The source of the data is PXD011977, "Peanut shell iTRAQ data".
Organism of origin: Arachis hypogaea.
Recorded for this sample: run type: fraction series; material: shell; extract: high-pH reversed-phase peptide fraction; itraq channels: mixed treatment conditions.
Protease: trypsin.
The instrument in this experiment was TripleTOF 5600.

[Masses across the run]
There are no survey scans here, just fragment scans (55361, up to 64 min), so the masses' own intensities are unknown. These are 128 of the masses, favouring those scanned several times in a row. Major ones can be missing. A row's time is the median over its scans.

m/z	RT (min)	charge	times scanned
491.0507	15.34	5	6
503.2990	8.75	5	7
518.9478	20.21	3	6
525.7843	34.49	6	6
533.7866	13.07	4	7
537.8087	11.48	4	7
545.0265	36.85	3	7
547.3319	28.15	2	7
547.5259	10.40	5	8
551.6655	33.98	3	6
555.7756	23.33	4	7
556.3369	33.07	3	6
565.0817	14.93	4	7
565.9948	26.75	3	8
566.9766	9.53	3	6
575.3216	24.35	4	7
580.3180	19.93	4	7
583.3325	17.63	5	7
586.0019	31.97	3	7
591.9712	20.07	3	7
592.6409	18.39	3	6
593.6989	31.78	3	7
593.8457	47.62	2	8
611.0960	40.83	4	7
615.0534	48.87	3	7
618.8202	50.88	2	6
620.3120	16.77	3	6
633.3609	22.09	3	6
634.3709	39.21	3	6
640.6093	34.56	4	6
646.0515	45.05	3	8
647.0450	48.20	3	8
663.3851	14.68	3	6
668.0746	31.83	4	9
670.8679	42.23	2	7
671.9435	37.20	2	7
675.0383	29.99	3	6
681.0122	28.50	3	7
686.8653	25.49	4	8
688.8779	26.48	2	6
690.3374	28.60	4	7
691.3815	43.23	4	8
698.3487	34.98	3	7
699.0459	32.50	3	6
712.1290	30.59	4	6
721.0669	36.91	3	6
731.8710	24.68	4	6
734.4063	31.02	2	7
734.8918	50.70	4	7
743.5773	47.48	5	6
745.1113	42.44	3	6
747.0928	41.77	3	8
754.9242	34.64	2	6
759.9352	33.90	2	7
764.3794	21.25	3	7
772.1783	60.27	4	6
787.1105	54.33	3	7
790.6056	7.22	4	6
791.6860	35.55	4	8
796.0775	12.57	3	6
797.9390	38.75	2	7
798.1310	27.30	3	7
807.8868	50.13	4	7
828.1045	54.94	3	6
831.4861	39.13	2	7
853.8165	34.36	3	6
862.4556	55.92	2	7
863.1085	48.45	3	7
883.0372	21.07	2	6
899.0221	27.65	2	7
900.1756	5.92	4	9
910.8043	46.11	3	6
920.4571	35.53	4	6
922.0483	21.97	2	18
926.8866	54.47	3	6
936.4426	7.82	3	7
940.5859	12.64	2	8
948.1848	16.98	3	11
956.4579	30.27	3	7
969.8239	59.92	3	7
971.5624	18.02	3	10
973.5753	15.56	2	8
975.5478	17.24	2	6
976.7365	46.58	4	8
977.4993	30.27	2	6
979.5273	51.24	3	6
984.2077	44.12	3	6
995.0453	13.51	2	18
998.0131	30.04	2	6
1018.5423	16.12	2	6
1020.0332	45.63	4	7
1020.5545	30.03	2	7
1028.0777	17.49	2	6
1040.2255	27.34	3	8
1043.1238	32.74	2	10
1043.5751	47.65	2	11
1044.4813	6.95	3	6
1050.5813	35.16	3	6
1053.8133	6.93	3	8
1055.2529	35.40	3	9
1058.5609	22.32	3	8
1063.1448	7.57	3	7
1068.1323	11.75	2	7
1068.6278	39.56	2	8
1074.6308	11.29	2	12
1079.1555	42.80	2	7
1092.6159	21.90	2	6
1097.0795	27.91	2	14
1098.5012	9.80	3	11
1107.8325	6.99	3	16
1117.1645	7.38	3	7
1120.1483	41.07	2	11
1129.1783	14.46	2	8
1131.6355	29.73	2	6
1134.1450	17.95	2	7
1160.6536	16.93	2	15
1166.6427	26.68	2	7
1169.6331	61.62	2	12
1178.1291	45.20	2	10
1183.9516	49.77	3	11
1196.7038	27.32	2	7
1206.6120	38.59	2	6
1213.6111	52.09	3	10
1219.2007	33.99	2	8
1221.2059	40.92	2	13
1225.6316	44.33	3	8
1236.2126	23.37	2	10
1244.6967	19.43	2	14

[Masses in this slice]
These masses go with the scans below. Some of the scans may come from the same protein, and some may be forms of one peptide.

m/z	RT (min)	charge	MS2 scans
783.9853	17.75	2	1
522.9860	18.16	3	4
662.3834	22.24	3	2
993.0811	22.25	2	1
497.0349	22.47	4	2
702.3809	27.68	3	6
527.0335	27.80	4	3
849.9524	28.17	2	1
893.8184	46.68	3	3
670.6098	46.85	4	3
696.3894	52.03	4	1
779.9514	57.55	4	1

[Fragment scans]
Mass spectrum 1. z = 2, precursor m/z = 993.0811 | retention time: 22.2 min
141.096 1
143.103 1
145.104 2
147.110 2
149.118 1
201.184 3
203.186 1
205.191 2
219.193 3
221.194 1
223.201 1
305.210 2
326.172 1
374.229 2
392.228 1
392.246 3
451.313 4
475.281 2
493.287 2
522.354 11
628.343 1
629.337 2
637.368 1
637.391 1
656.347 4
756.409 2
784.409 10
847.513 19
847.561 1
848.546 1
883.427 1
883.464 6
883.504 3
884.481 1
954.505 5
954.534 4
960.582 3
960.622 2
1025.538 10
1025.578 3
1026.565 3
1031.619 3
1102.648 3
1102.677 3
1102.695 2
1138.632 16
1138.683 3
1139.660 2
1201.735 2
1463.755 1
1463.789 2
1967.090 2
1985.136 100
Possible peptides:
1) [+304.2054]-STYQVAALPLDAK[+304.2054] - 0.99
Ion assignments: 305.21 (whole tag); 326.17 (PLD internal); 392.25 (b1); 451.31 (y1); 475.28 (b2-H2O); 493.29 (b2); 522.35 (y2); 637.39 (y3); 656.35 (b3); 756.41 (a4); 784.41 (b4); 847.51 (y5); 883.46 (b5); 954.53 (b6); 960.62 (y6); 1025.54 (b7); 1031.62 (y7); 1102.68 (y8); 1138.63 (b8); 1201.74 (y9); 1463.79 (b11); 1985.14 (precursor)

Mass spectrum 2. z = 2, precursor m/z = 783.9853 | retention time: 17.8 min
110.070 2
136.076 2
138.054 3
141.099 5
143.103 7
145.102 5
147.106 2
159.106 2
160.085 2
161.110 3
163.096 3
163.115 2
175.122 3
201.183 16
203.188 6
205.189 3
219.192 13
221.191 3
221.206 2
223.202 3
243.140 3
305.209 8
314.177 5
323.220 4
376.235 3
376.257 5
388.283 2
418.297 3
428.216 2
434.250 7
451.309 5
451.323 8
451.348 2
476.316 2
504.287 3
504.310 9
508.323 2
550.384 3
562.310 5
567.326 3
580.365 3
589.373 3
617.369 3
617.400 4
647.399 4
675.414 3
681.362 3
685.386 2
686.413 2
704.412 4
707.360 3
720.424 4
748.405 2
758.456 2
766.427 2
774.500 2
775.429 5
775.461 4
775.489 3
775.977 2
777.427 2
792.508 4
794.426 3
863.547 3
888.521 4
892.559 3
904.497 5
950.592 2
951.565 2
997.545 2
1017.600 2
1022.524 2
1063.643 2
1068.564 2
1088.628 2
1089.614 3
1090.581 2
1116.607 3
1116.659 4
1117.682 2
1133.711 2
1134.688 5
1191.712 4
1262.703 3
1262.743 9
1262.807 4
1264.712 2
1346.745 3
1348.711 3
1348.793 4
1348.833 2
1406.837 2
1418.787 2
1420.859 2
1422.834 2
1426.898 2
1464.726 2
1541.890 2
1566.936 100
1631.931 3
Possible peptides:
1) [+304.2054]-AQISALVEK[+304.2054] - 0.90
Ion assignments: 376.26 (b1); 451.32 (y1); 476.32 (a2); 504.31 (b2); 580.37 (y2); 617.40 (b3); 686.41 (b4-H2O); 704.41 (b4); 774.50 (y4-H2O); 775.46 (b5); 775.49 (y4-NH3); 792.51 (y4); 863.55 (y5); 950.59 (y6); 1116.66 (b8); 1191.71 (y8)

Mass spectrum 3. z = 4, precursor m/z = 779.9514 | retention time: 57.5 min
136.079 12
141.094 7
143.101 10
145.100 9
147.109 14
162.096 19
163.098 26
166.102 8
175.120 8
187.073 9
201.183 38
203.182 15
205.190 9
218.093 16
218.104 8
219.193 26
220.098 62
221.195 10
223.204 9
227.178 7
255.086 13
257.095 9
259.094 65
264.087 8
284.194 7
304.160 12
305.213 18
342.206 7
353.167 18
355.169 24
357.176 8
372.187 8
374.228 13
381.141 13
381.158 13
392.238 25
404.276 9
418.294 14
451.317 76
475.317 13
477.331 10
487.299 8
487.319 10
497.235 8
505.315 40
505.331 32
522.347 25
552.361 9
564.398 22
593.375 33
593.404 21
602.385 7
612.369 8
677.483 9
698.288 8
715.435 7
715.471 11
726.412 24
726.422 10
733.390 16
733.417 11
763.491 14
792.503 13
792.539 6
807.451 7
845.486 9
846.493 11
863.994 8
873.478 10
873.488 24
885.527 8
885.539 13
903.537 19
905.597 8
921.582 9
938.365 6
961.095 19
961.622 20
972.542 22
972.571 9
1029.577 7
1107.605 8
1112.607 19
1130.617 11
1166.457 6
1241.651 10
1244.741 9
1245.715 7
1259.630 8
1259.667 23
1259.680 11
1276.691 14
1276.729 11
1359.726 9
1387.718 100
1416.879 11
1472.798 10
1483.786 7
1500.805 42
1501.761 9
Possible peptides:
1) [+304.2054]-LGHNFVGTEQILLGLIGEGTGIAAK[+304.2054] - 0.99
Ion assignments: 284.19 (LLG internal); 305.21 (whole tag); 357.18 (IGEG internal); 418.29 (b1); 451.32 (y1); 475.32 (b2); 505.33 (y2-NH3); 522.35 (y2); 612.37 (b3); 726.42 (b4); 763.49 (y5); 807.45 (b12 2+); 845.49 (a5); 863.99 (b13 2+); 873.49 (b5); 921.58 (y7); 972.57 (b6); 1029.58 (b7); 1112.61 (b8-H2O); 1130.62 (b8); 1241.65 (b9-H2O); 1259.67 (b9); 1359.73 (a10); 1387.72 (b10); 1483.79 (b11-NH3); 1500.81 (b11)

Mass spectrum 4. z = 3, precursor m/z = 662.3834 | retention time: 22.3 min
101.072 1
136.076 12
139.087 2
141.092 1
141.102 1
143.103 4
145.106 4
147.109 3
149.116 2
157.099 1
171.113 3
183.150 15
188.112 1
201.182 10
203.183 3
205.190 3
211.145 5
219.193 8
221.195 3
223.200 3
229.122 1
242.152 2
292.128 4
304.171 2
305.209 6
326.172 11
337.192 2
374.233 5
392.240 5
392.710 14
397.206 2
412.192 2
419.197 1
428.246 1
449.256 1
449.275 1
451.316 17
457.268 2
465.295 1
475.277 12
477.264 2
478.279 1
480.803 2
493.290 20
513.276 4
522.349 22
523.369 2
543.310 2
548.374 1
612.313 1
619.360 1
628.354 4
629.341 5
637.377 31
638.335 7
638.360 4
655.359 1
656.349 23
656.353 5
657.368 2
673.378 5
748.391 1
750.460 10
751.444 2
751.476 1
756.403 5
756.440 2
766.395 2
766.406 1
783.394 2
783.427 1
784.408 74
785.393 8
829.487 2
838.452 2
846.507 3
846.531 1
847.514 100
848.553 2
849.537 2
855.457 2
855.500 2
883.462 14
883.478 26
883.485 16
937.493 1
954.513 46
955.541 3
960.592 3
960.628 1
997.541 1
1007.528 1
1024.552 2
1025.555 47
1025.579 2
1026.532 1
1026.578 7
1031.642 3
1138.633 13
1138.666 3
The same neutral mass as scan 1, at another charge and at about the same time. Shared peaks include that scan's b6, b7, b8, y1, y2, y3, y5 and y7.
Possible peptides:
1) [+304.2054]-STYQVAALPLDAK[+304.2054] - 0.99
Ion assignments: 101.07 (imm. Q); 136.08 (imm. Y); 171.11 (VA internal); 292.13 (YQ internal); 305.21 (whole tag); 392.24 (b1); 397.21 (PLDA internal); 451.32 (y1); 465.30 (a2); 475.28 (b2-H2O); 480.80 (y6 2+); 493.29 (b2); 522.35 (y2); 619.36 (y3-H2O); 628.35 (a3); 637.38 (y3); 638.34 (b3-H2O); 656.35 (b3); 750.46 (y4); 766.41 (b4-H2O); 784.41 (b4); 847.51 (y5); 883.49 (b5); 937.49 (b6-NH3); 954.51 (b6); 960.59 (y6); 1007.53 (b7-H2O); 1025.56 (b7); 1031.64 (y7); 1138.63 (b8)

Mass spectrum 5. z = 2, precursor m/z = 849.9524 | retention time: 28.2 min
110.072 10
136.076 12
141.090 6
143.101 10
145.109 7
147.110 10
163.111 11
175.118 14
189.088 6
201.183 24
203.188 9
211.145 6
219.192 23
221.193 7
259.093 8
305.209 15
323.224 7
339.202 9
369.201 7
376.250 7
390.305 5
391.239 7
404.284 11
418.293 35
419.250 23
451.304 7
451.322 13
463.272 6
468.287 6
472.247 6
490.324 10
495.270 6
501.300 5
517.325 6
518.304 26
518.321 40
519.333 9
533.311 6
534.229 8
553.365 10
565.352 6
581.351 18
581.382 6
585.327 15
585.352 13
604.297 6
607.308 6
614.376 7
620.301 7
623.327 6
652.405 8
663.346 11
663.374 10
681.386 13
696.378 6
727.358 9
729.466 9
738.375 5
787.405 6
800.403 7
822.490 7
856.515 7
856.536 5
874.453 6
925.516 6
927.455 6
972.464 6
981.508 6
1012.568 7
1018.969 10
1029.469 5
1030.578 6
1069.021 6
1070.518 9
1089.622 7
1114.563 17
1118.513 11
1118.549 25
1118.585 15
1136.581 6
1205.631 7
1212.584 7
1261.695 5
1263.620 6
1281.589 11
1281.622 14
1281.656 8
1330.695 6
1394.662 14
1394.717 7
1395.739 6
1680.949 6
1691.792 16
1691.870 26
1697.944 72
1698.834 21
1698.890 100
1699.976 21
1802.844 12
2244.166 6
Possible peptides:
1) [+304.2054]-IYPFSSDIPAER - 0.99
Ion assignments: 136.08 (imm. Y); 175.12 (y1); 305.21 (whole tag); 390.31 (a1); 418.29 (b1); 472.25 (y4); 553.37 (a2); 581.35 (b2); 585.33 (y5); 787.41 (y7); 1114.56 (b7); 1118.55 (y10); 1263.62 (y11-H2O); 1281.62 (y11); 1395.74 (b10); 1698.89 (precursor)

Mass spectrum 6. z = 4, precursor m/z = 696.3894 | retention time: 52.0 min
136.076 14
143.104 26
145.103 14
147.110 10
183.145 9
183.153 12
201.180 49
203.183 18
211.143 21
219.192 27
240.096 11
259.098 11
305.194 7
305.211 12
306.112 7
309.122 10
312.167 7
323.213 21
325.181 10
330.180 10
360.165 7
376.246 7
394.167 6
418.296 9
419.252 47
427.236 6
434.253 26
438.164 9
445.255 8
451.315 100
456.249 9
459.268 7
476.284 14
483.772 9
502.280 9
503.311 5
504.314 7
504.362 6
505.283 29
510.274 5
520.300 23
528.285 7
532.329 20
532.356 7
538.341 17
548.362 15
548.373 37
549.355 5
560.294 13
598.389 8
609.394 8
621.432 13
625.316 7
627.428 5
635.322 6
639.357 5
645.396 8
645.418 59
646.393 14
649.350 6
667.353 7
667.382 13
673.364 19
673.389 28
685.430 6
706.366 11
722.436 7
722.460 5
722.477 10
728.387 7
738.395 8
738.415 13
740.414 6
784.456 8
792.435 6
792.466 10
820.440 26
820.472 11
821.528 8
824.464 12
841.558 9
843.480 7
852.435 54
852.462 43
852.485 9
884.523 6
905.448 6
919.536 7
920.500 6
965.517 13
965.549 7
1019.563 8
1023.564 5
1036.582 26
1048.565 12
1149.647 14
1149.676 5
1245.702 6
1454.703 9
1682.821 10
Possible peptides:
1) [+304.2054]-NTFANLALPLFSM[+15.9949]AEPVPPK[+304.2054] at M+1 - 0.85
2) [+304.2054]-NTFANLALP[+15.9949]LFSMAEPVPPK[+304.2054] at M+1 - 0.10
Ion assignments (top candidate): 306.11 (SM[+15.9949]A internal); 323.21 (y3 2+); 419.25 (b1); 451.32 (y1); 520.30 (b2); 548.37 (y2); 645.42 (y3); 649.35 (b3-H2O); 667.38 (b3); 738.42 (b4); 824.46 (a5); 841.56 (y5); 852.46 (b5); 965.55 (b6); 1019.56 (b7-NH3); 1036.58 (b7); 1149.65 (b8)

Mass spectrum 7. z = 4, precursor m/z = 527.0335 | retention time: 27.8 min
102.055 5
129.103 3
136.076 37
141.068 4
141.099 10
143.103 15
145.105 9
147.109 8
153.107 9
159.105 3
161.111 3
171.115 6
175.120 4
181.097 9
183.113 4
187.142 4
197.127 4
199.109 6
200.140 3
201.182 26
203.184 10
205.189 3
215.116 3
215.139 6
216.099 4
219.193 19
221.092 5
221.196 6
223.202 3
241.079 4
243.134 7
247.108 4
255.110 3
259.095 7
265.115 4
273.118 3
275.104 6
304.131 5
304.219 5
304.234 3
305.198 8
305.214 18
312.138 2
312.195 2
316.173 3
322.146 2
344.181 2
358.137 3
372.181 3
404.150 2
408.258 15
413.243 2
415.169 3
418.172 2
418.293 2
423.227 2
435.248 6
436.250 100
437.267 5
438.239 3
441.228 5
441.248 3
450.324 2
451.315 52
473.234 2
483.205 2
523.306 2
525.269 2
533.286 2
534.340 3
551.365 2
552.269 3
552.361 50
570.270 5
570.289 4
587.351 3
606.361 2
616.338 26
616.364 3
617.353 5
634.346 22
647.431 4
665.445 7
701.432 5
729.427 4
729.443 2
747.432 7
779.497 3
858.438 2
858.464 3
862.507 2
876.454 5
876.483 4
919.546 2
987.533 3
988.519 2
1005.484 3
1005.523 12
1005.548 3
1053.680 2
Possible peptides:
1) [+304.2054]-MPTLEEYGTNLTK[+304.2054] - 0.99
Ion assignments: 102.06 (imm. E); 136.08 (imm. Y); 187.14 (TL-CO internal); 197.13 (TL-H2O internal); 215.14 (TL internal); 221.09 (YG internal); 243.13 (LE internal); 273.12 (GTN internal); 344.18 (TLE internal); 408.26 (a1); 436.25 (b1); 441.23 (PTLE internal); 451.32 (y1); 552.36 (y2); 570.27 (PTLEE internal); 606.36 (a3); 616.34 (b3-H2O); 634.35 (b3); 647.43 (y3-H2O); 665.45 (y3); 729.43 (b4-H2O); 747.43 (b4); 779.50 (y4); 858.46 (b5-H2O); 876.48 (b5); 919.55 (y6-H2O); 1005.52 (b6)

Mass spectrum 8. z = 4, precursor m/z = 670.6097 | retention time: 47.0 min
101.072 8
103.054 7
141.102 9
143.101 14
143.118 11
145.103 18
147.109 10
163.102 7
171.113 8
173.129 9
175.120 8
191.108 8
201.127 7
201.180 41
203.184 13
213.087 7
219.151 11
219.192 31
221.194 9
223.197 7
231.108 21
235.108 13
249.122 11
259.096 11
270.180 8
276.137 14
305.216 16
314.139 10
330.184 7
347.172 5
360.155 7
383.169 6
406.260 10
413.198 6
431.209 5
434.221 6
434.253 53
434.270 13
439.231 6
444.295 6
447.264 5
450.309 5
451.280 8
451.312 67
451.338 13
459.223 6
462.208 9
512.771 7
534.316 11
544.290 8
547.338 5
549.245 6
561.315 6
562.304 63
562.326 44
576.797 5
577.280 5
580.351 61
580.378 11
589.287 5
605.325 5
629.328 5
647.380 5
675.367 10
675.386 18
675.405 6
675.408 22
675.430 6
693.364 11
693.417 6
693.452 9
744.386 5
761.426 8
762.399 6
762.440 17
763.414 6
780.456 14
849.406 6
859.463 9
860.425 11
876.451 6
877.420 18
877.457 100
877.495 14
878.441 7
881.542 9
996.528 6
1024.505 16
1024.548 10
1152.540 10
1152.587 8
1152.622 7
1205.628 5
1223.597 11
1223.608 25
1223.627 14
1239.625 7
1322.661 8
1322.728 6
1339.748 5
Possible peptides:
1) [+304.2054]-EQLSDFQAVVFTETSLEK[+304.2054] - 0.99
Ion assignments: 101.07 (imm. Q); 270.18 (AVV internal); 305.22 (whole tag); 347.17 (FQA internal); 406.26 (a1); 434.25 (b1); 447.26 (VVFT internal); 451.31 (y1); 534.32 (a2); 562.30 (b2); 580.35 (y2); 675.41 (b3); 675.43 (y3-H2O); 693.45 (y3); 762.44 (b4); 859.46 (b5-H2O); 860.43 (b5-NH3); 877.46 (b5); 881.54 (y5); 996.53 (a6); 1024.51 (b6); 1152.59 (b7); 1205.63 (b8-H2O); 1223.63 (b8); 1339.75 (y9-H2O)

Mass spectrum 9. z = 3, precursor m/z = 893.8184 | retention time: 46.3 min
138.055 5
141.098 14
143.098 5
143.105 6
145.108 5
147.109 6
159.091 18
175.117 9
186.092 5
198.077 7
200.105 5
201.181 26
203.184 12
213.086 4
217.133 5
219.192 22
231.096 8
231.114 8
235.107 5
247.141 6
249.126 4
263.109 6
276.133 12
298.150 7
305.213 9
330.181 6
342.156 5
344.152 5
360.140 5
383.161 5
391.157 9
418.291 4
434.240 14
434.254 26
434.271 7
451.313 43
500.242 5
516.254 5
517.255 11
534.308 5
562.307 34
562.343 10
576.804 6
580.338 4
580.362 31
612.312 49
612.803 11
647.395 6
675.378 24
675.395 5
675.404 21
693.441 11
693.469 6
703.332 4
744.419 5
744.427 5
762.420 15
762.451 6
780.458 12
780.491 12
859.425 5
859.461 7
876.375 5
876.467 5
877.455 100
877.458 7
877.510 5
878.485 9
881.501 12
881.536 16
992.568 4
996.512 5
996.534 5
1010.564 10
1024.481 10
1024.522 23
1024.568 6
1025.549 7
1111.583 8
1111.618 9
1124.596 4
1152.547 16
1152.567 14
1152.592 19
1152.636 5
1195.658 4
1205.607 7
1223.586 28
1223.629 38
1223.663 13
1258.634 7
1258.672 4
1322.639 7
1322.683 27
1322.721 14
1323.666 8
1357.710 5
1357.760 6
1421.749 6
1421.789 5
The same neutral mass as scan 8, in a different charge state. Recurring here: scan 8's b5, b6, b7, b8, y1, y2, y3 and y5.
Possible peptides:
1) [+304.2054]-EQLSDFQAVVFTETSLEK[+304.2054] - 0.99
Ion assignments: 213.09 (TE-H2O internal); 231.10 (TE internal); 247.14 (VF internal); 276.13 (FQ internal); 305.21 (whole tag); 391.16 (DFQ internal); 434.25 (b1); 451.31 (y1); 534.31 (a2); 562.31 (b2); 562.34 (y2-H2O); 580.36 (y2); 647.40 (a3); 675.40 (b3); 693.44 (y3); 744.42 (b4-H2O); 762.42 (b4); 780.49 (y4); 859.46 (b5-H2O); 877.46 (b5); 881.54 (y5); 992.57 (y6-H2O); 1010.56 (y6); 1024.52 (b6); 1111.62 (y7); 1152.59 (b7); 1205.61 (b8-H2O); 1223.63 (b8); 1258.67 (y8); 1322.68 (b9); 1357.76 (y9); 1421.75 (b10)

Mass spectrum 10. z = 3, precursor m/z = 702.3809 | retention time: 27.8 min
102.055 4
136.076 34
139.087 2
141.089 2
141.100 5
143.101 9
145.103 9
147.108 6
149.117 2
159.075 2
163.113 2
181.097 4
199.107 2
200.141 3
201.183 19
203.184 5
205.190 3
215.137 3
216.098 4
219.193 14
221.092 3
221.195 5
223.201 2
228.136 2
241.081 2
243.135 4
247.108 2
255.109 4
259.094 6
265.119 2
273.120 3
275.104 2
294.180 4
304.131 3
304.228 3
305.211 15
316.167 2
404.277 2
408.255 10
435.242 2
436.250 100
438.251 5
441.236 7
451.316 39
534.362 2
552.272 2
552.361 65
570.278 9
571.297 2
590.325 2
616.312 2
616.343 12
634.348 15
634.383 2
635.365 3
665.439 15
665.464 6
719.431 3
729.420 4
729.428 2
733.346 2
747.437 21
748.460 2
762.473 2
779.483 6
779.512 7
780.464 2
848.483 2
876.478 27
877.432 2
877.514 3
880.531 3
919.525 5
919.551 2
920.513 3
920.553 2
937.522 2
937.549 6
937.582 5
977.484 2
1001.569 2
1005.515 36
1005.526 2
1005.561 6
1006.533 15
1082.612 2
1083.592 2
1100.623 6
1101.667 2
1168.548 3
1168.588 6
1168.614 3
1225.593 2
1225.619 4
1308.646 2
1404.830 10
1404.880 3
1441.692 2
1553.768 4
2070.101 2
The same neutral mass as scan 7, in a different charge state and at about the same time. The peaks in common include that scan's b3, b4, b5, b6, y1, y2, y3 and y4.
Possible peptides:
1) [+304.2054]-MPTLEEYGTNLTK[+304.2054] - 0.99
Ion assignments: 102.06 (imm. E); 136.08 (imm. Y); 159.08 (GT internal); 181.10 (PT-H2O internal); 199.11 (PT internal); 215.14 (TL internal); 216.10 (TN internal); 221.09 (YG internal); 243.14 (LE internal); 255.11 (GTN-H2O internal); 273.12 (GTN internal); 305.21 (whole tag); 408.26 (a1); 436.25 (b1); 451.32 (y1); 534.36 (y2-H2O); 552.36 (y2); 616.34 (b3-H2O); 634.35 (b3); 665.44 (y3); 729.43 (b4-H2O); 747.44 (b4); 762.47 (y4-NH3); 779.48 (y4); 848.48 (a5); 876.48 (b5); 880.53 (y5); 919.55 (y6-H2O); 920.55 (y6-NH3); 937.55 (y6); 1005.53 (b6); 1082.61 (y7-H2O); 1083.59 (y7-NH3); 1100.62 (y7); 1168.59 (b7); 1225.62 (b8); 1308.65 (b9-H2O); 1553.77 (b11)

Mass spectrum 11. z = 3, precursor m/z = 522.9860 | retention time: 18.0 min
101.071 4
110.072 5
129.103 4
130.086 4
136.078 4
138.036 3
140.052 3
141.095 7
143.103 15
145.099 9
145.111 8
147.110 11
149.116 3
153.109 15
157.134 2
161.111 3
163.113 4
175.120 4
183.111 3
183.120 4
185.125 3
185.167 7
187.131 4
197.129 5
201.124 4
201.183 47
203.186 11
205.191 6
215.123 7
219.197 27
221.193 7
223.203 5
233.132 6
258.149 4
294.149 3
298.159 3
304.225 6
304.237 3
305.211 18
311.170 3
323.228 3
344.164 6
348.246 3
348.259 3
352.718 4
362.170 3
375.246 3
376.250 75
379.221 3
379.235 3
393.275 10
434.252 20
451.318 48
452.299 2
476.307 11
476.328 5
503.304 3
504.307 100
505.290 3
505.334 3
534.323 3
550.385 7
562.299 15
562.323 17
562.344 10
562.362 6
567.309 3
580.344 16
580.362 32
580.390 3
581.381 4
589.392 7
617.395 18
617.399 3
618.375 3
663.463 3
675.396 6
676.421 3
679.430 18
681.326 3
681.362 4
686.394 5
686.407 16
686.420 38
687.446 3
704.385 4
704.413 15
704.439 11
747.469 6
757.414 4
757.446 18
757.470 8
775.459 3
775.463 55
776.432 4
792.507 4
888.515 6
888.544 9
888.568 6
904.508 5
Same neutral mass as scan 2, at another charge and at about the same time. The peaks in common include that scan's b1, b2, b3, b5, y1, y2 and y4.
Possible peptides:
1) [+304.2054]-AQISALVEK[+304.2054] - 0.99
Ion assignments: 101.07 (imm. Q); 201.12 (IS internal); 305.21 (whole tag); 348.26 (a1); 376.25 (b1); 451.32 (y1); 476.31 (a2); 504.31 (b2); 562.34 (y2-H2O); 580.36 (y2); 589.39 (a3); 617.40 (b3); 679.43 (y3); 686.42 (b4-H2O); 747.47 (a5); 757.45 (b5-H2O); 775.46 (b5); 792.51 (y4); 888.54 (b6)

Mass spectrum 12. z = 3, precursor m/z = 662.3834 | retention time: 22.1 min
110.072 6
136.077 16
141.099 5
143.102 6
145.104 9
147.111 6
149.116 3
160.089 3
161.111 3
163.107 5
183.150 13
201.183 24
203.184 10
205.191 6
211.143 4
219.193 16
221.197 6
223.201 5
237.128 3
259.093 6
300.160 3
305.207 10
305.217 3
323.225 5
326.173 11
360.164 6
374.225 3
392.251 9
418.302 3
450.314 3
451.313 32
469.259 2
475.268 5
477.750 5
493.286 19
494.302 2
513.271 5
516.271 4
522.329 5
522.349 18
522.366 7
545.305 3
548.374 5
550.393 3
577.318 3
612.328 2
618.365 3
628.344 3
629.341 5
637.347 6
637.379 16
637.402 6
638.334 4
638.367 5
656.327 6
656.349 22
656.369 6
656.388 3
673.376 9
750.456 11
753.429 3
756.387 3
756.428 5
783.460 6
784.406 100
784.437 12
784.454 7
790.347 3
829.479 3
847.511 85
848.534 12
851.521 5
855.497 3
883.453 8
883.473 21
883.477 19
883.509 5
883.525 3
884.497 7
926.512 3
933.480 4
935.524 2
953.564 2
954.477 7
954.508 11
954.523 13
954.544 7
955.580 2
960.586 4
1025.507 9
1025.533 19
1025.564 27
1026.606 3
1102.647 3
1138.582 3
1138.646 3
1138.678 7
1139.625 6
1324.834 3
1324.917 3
The same precursor as scan 4 and at about the same time. Shared peaks include scan 4's b7, b8, y1, y2, y3, y4, y5 and y6.
Possible peptides:
1) [+304.2054]-STYQVAALPLDAK[+304.2054] - 0.99
Ion assignments: 136.08 (imm. Y); 211.14 (LP internal); 305.21 (whole tag); 392.25 (b1); 451.31 (y1); 475.27 (b2-H2O); 493.29 (b2); 522.35 (y2); 628.34 (a3); 637.38 (y3); 638.33 (b3-H2O); 656.35 (b3); 656.39 (precursor-H2O 3+); 750.46 (y4); 784.41 (b4); 847.51 (y5); 883.48 (b5); 926.51 (a6); 954.52 (b6); 960.59 (y6); 1025.56 (b7); 1102.65 (y8); 1138.65 (b8)

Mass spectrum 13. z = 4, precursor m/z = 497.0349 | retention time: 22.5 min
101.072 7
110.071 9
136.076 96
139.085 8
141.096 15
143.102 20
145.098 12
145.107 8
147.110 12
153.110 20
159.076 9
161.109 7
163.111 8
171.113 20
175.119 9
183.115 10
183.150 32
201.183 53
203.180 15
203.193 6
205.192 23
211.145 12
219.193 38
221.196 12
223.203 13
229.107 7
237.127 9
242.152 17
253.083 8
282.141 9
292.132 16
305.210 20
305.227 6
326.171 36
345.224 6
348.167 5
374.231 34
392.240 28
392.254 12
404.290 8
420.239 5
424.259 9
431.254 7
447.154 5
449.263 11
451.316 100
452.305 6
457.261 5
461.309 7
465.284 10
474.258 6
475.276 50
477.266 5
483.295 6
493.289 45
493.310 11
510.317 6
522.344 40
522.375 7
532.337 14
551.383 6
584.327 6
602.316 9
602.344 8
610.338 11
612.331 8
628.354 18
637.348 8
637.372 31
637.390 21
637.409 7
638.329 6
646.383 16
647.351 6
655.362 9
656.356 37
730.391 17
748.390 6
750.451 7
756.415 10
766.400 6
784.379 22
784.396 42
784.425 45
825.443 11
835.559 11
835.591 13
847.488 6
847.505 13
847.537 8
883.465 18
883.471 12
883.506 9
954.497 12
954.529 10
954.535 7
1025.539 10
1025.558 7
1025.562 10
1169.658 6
Same neutral mass as scan 4, at another charge and at about the same time. Shared peaks include scan 4's b5, b6, b7, y1, y2, y3, y4 and y5.
Possible peptides:
1) [+304.2054]-STYQVAALPLDAK[+304.2054] - 0.99
Ion assignments: 136.08 (imm. Y); 305.21 (whole tag); 326.17 (PLD internal); 392.24 (b1); 424.26 (y5 2+); 451.32 (y1); 475.28 (b2-H2O); 493.29 (b2); 522.34 (y2); 628.35 (a3); 637.39 (y3); 638.33 (b3-H2O); 656.36 (b3); 750.45 (y4); 756.42 (a4); 766.40 (b4-H2O); 784.43 (b4); 847.51 (y5); 883.47 (b5); 954.53 (b6); 1025.56 (b7)

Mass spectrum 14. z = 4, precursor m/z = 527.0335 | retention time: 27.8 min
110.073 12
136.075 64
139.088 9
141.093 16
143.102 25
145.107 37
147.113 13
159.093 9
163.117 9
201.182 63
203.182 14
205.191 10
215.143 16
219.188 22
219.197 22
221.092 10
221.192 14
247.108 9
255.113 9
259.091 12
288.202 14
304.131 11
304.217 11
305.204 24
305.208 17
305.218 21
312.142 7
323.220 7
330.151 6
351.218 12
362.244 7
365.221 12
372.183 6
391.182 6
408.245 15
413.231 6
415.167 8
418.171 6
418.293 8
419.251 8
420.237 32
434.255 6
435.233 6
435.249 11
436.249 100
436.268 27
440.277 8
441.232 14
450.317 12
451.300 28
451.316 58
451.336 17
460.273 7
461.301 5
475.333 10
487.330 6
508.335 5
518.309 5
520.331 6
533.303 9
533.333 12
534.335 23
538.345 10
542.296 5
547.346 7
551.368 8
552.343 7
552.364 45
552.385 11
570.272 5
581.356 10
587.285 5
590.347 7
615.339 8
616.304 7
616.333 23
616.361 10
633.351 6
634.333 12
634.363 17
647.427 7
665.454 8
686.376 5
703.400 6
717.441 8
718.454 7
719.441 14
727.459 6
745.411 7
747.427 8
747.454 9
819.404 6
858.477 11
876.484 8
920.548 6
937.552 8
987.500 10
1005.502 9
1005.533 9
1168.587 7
The same precursor as scan 7 and at about the same time. Shared peaks include that scan's b1, b4, b5, b6, y1, y2 and y3.
Possible peptides:
1) [+304.2054]-MPTLEEYGTNLTK[+304.2054] - 0.99
Ion assignments: 136.08 (imm. Y); 436.25 (b1); 441.23 (PTLE internal); 451.32 (y1); 460.27 (y6-H2O 2+); 533.30 (b2); 542.30 (y7-NH3 2+); 552.36 (y2); 570.27 (PTLEE internal); 615.34 (y8 2+); 616.33 (b3-H2O); 634.36 (b3); 647.43 (y3-H2O); 665.45 (y3); 719.44 (a4); 747.43 (b4); 858.48 (b5-H2O); 876.48 (b5); 920.55 (y6-NH3); 937.55 (y6); 987.50 (b6-H2O); 1005.53 (b6); 1168.59 (b7)

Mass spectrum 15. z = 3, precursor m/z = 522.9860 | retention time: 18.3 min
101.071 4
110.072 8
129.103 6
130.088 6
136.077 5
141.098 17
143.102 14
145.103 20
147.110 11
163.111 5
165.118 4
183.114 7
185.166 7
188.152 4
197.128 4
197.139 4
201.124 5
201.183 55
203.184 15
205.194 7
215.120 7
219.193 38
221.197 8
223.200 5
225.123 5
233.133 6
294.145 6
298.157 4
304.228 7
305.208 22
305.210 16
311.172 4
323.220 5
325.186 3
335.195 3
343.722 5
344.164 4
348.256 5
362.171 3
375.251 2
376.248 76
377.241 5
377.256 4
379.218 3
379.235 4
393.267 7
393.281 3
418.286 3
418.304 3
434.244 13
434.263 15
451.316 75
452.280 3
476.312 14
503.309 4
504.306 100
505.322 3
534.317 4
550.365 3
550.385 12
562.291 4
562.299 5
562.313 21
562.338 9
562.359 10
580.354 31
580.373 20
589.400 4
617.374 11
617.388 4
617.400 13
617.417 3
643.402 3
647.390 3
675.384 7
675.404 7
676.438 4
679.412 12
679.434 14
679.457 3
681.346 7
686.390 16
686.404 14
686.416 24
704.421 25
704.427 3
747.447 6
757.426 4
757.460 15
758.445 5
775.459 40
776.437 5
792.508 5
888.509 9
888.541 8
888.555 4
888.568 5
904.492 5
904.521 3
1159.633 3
The same precursor as scan 11 and at about the same time. Recurring here: that scan's b1, b2, b3, b5, b6, y1, y2 and y4.
Possible peptides:
1) [+304.2054]-AQISALVEK[+304.2054] - 0.99
Ion assignments: 101.07 (imm. Q); 305.21 (whole tag); 348.26 (a1); 376.25 (b1); 451.32 (y1); 476.31 (a2); 504.31 (b2); 580.35 (y2); 589.40 (a3); 617.39 (b3); 686.42 (b4-H2O); 704.43 (b4); 775.46 (b5); 792.51 (y4); 888.54 (b6)

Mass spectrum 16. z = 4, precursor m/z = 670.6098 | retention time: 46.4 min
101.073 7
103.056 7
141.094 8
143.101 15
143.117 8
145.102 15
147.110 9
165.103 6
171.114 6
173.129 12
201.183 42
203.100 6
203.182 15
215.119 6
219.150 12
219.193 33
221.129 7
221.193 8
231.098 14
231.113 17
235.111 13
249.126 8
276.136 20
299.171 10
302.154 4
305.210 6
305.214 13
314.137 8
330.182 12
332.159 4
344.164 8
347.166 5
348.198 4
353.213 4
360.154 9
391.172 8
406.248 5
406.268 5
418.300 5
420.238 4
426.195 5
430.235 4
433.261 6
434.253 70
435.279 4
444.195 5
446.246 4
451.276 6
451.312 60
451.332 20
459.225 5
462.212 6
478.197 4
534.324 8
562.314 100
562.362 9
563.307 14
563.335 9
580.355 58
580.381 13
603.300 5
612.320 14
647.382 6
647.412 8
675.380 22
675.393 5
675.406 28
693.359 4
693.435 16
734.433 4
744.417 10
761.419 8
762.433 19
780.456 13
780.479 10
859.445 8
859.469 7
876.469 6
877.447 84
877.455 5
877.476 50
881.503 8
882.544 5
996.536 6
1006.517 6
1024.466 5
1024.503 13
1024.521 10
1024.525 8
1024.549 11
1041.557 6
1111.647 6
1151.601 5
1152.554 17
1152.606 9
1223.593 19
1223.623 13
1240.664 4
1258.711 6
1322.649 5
Same precursor as scan 8. The peaks in common include that scan's b3, b4, b5, b6, b7, b8, y1 and y2.
Possible peptides:
1) [+304.2054]-EQLSDFQAVVFTETSLEK[+304.2054] - 0.99
Ion assignments: 299.17 (QAV internal); 305.21 (whole tag); 406.27 (a1); 434.25 (b1); 451.31 (y1); 534.32 (a2); 562.31 (b2); 563.34 (y2-NH3); 580.36 (y2); 647.41 (a3); 675.39 (b3); 693.44 (y3); 734.43 (a4); 744.42 (b4-H2O); 762.43 (b4); 780.48 (y4); 859.45 (b5-H2O); 877.46 (b5); 996.54 (a6); 1006.52 (b6-H2O); 1024.53 (b6); 1152.61 (b7); 1223.62 (b8); 1240.66 (y8-H2O)

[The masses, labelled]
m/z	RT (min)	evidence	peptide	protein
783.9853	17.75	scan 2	[+304.2054]-AQISALVEK[+304.2054]	a variant or close relative of Clp R domain-containing protein (A0A445C1V2)
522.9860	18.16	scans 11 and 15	[+304.2054]-AQISALVEK[+304.2054]	a variant or close relative of Clp R domain-containing protein (A0A445C1V2)
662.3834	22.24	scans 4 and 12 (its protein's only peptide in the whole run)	[+304.2054]-STYQVAALPLDAK[+304.2054]	Perchloric acid soluble translation inhibitor protein (B4UWE2) (rests on one peptide)
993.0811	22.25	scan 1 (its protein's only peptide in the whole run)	[+304.2054]-STYQVAALPLDAK[+304.2054]	Perchloric acid soluble translation inhibitor protein (B4UWE2) (rests on one peptide)
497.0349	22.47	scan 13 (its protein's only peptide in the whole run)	[+304.2054]-STYQVAALPLDAK[+304.2054]	Perchloric acid soluble translation inhibitor protein (B4UWE2) (rests on one peptide)
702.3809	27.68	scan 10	[+304.2054]-MPTLEEYGTNLTK[+304.2054]	Clp R domain-containing protein (A0A445C1V2)
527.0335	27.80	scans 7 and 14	[+304.2054]-MPTLEEYGTNLTK[+304.2054]	Clp R domain-containing protein (A0A445C1V2)
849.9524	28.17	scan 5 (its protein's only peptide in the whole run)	[+304.2054]-IYPFSSDIPAER	Nucleotidyltransferase (A0A444XV17) (rests on one peptide)
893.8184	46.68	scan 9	[+304.2054]-EQLSDFQAVVFTETSLEK[+304.2054]	E1 ubiquitin-activating enzyme (A0A445C6Y4)
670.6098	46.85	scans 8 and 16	[+304.2054]-EQLSDFQAVVFTETSLEK[+304.2054]	E1 ubiquitin-activating enzyme (A0A445C6Y4)
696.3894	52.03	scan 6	[+304.2054]-NTFANLALPLFSM[+15.9949]AEPVPPK[+304.2054] at M+1 (site uncertain)	E1 ubiquitin-activating enzyme (A0A445C6Y4)
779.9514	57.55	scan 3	[+304.2054]-LGHNFVGTEQILLGLIGEGTGIAAK[+304.2054]	Clp R domain-containing protein (A0A445C1V2)

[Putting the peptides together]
- Scans 2, 3, 7, 10, 11, 14 and 15: 3 peptides of Clp R domain-containing protein (Ahy_A08g041178, A0A445C1V2) or of its close relatives.
- Scans 6, 8, 9 and 16: 2 peptides of E1 ubiquitin-activating enzyme (Ahy_A07g032472, A0A445C6Y4). These scans cover residues 283-300 and 1061-1080 of its 1186 residues.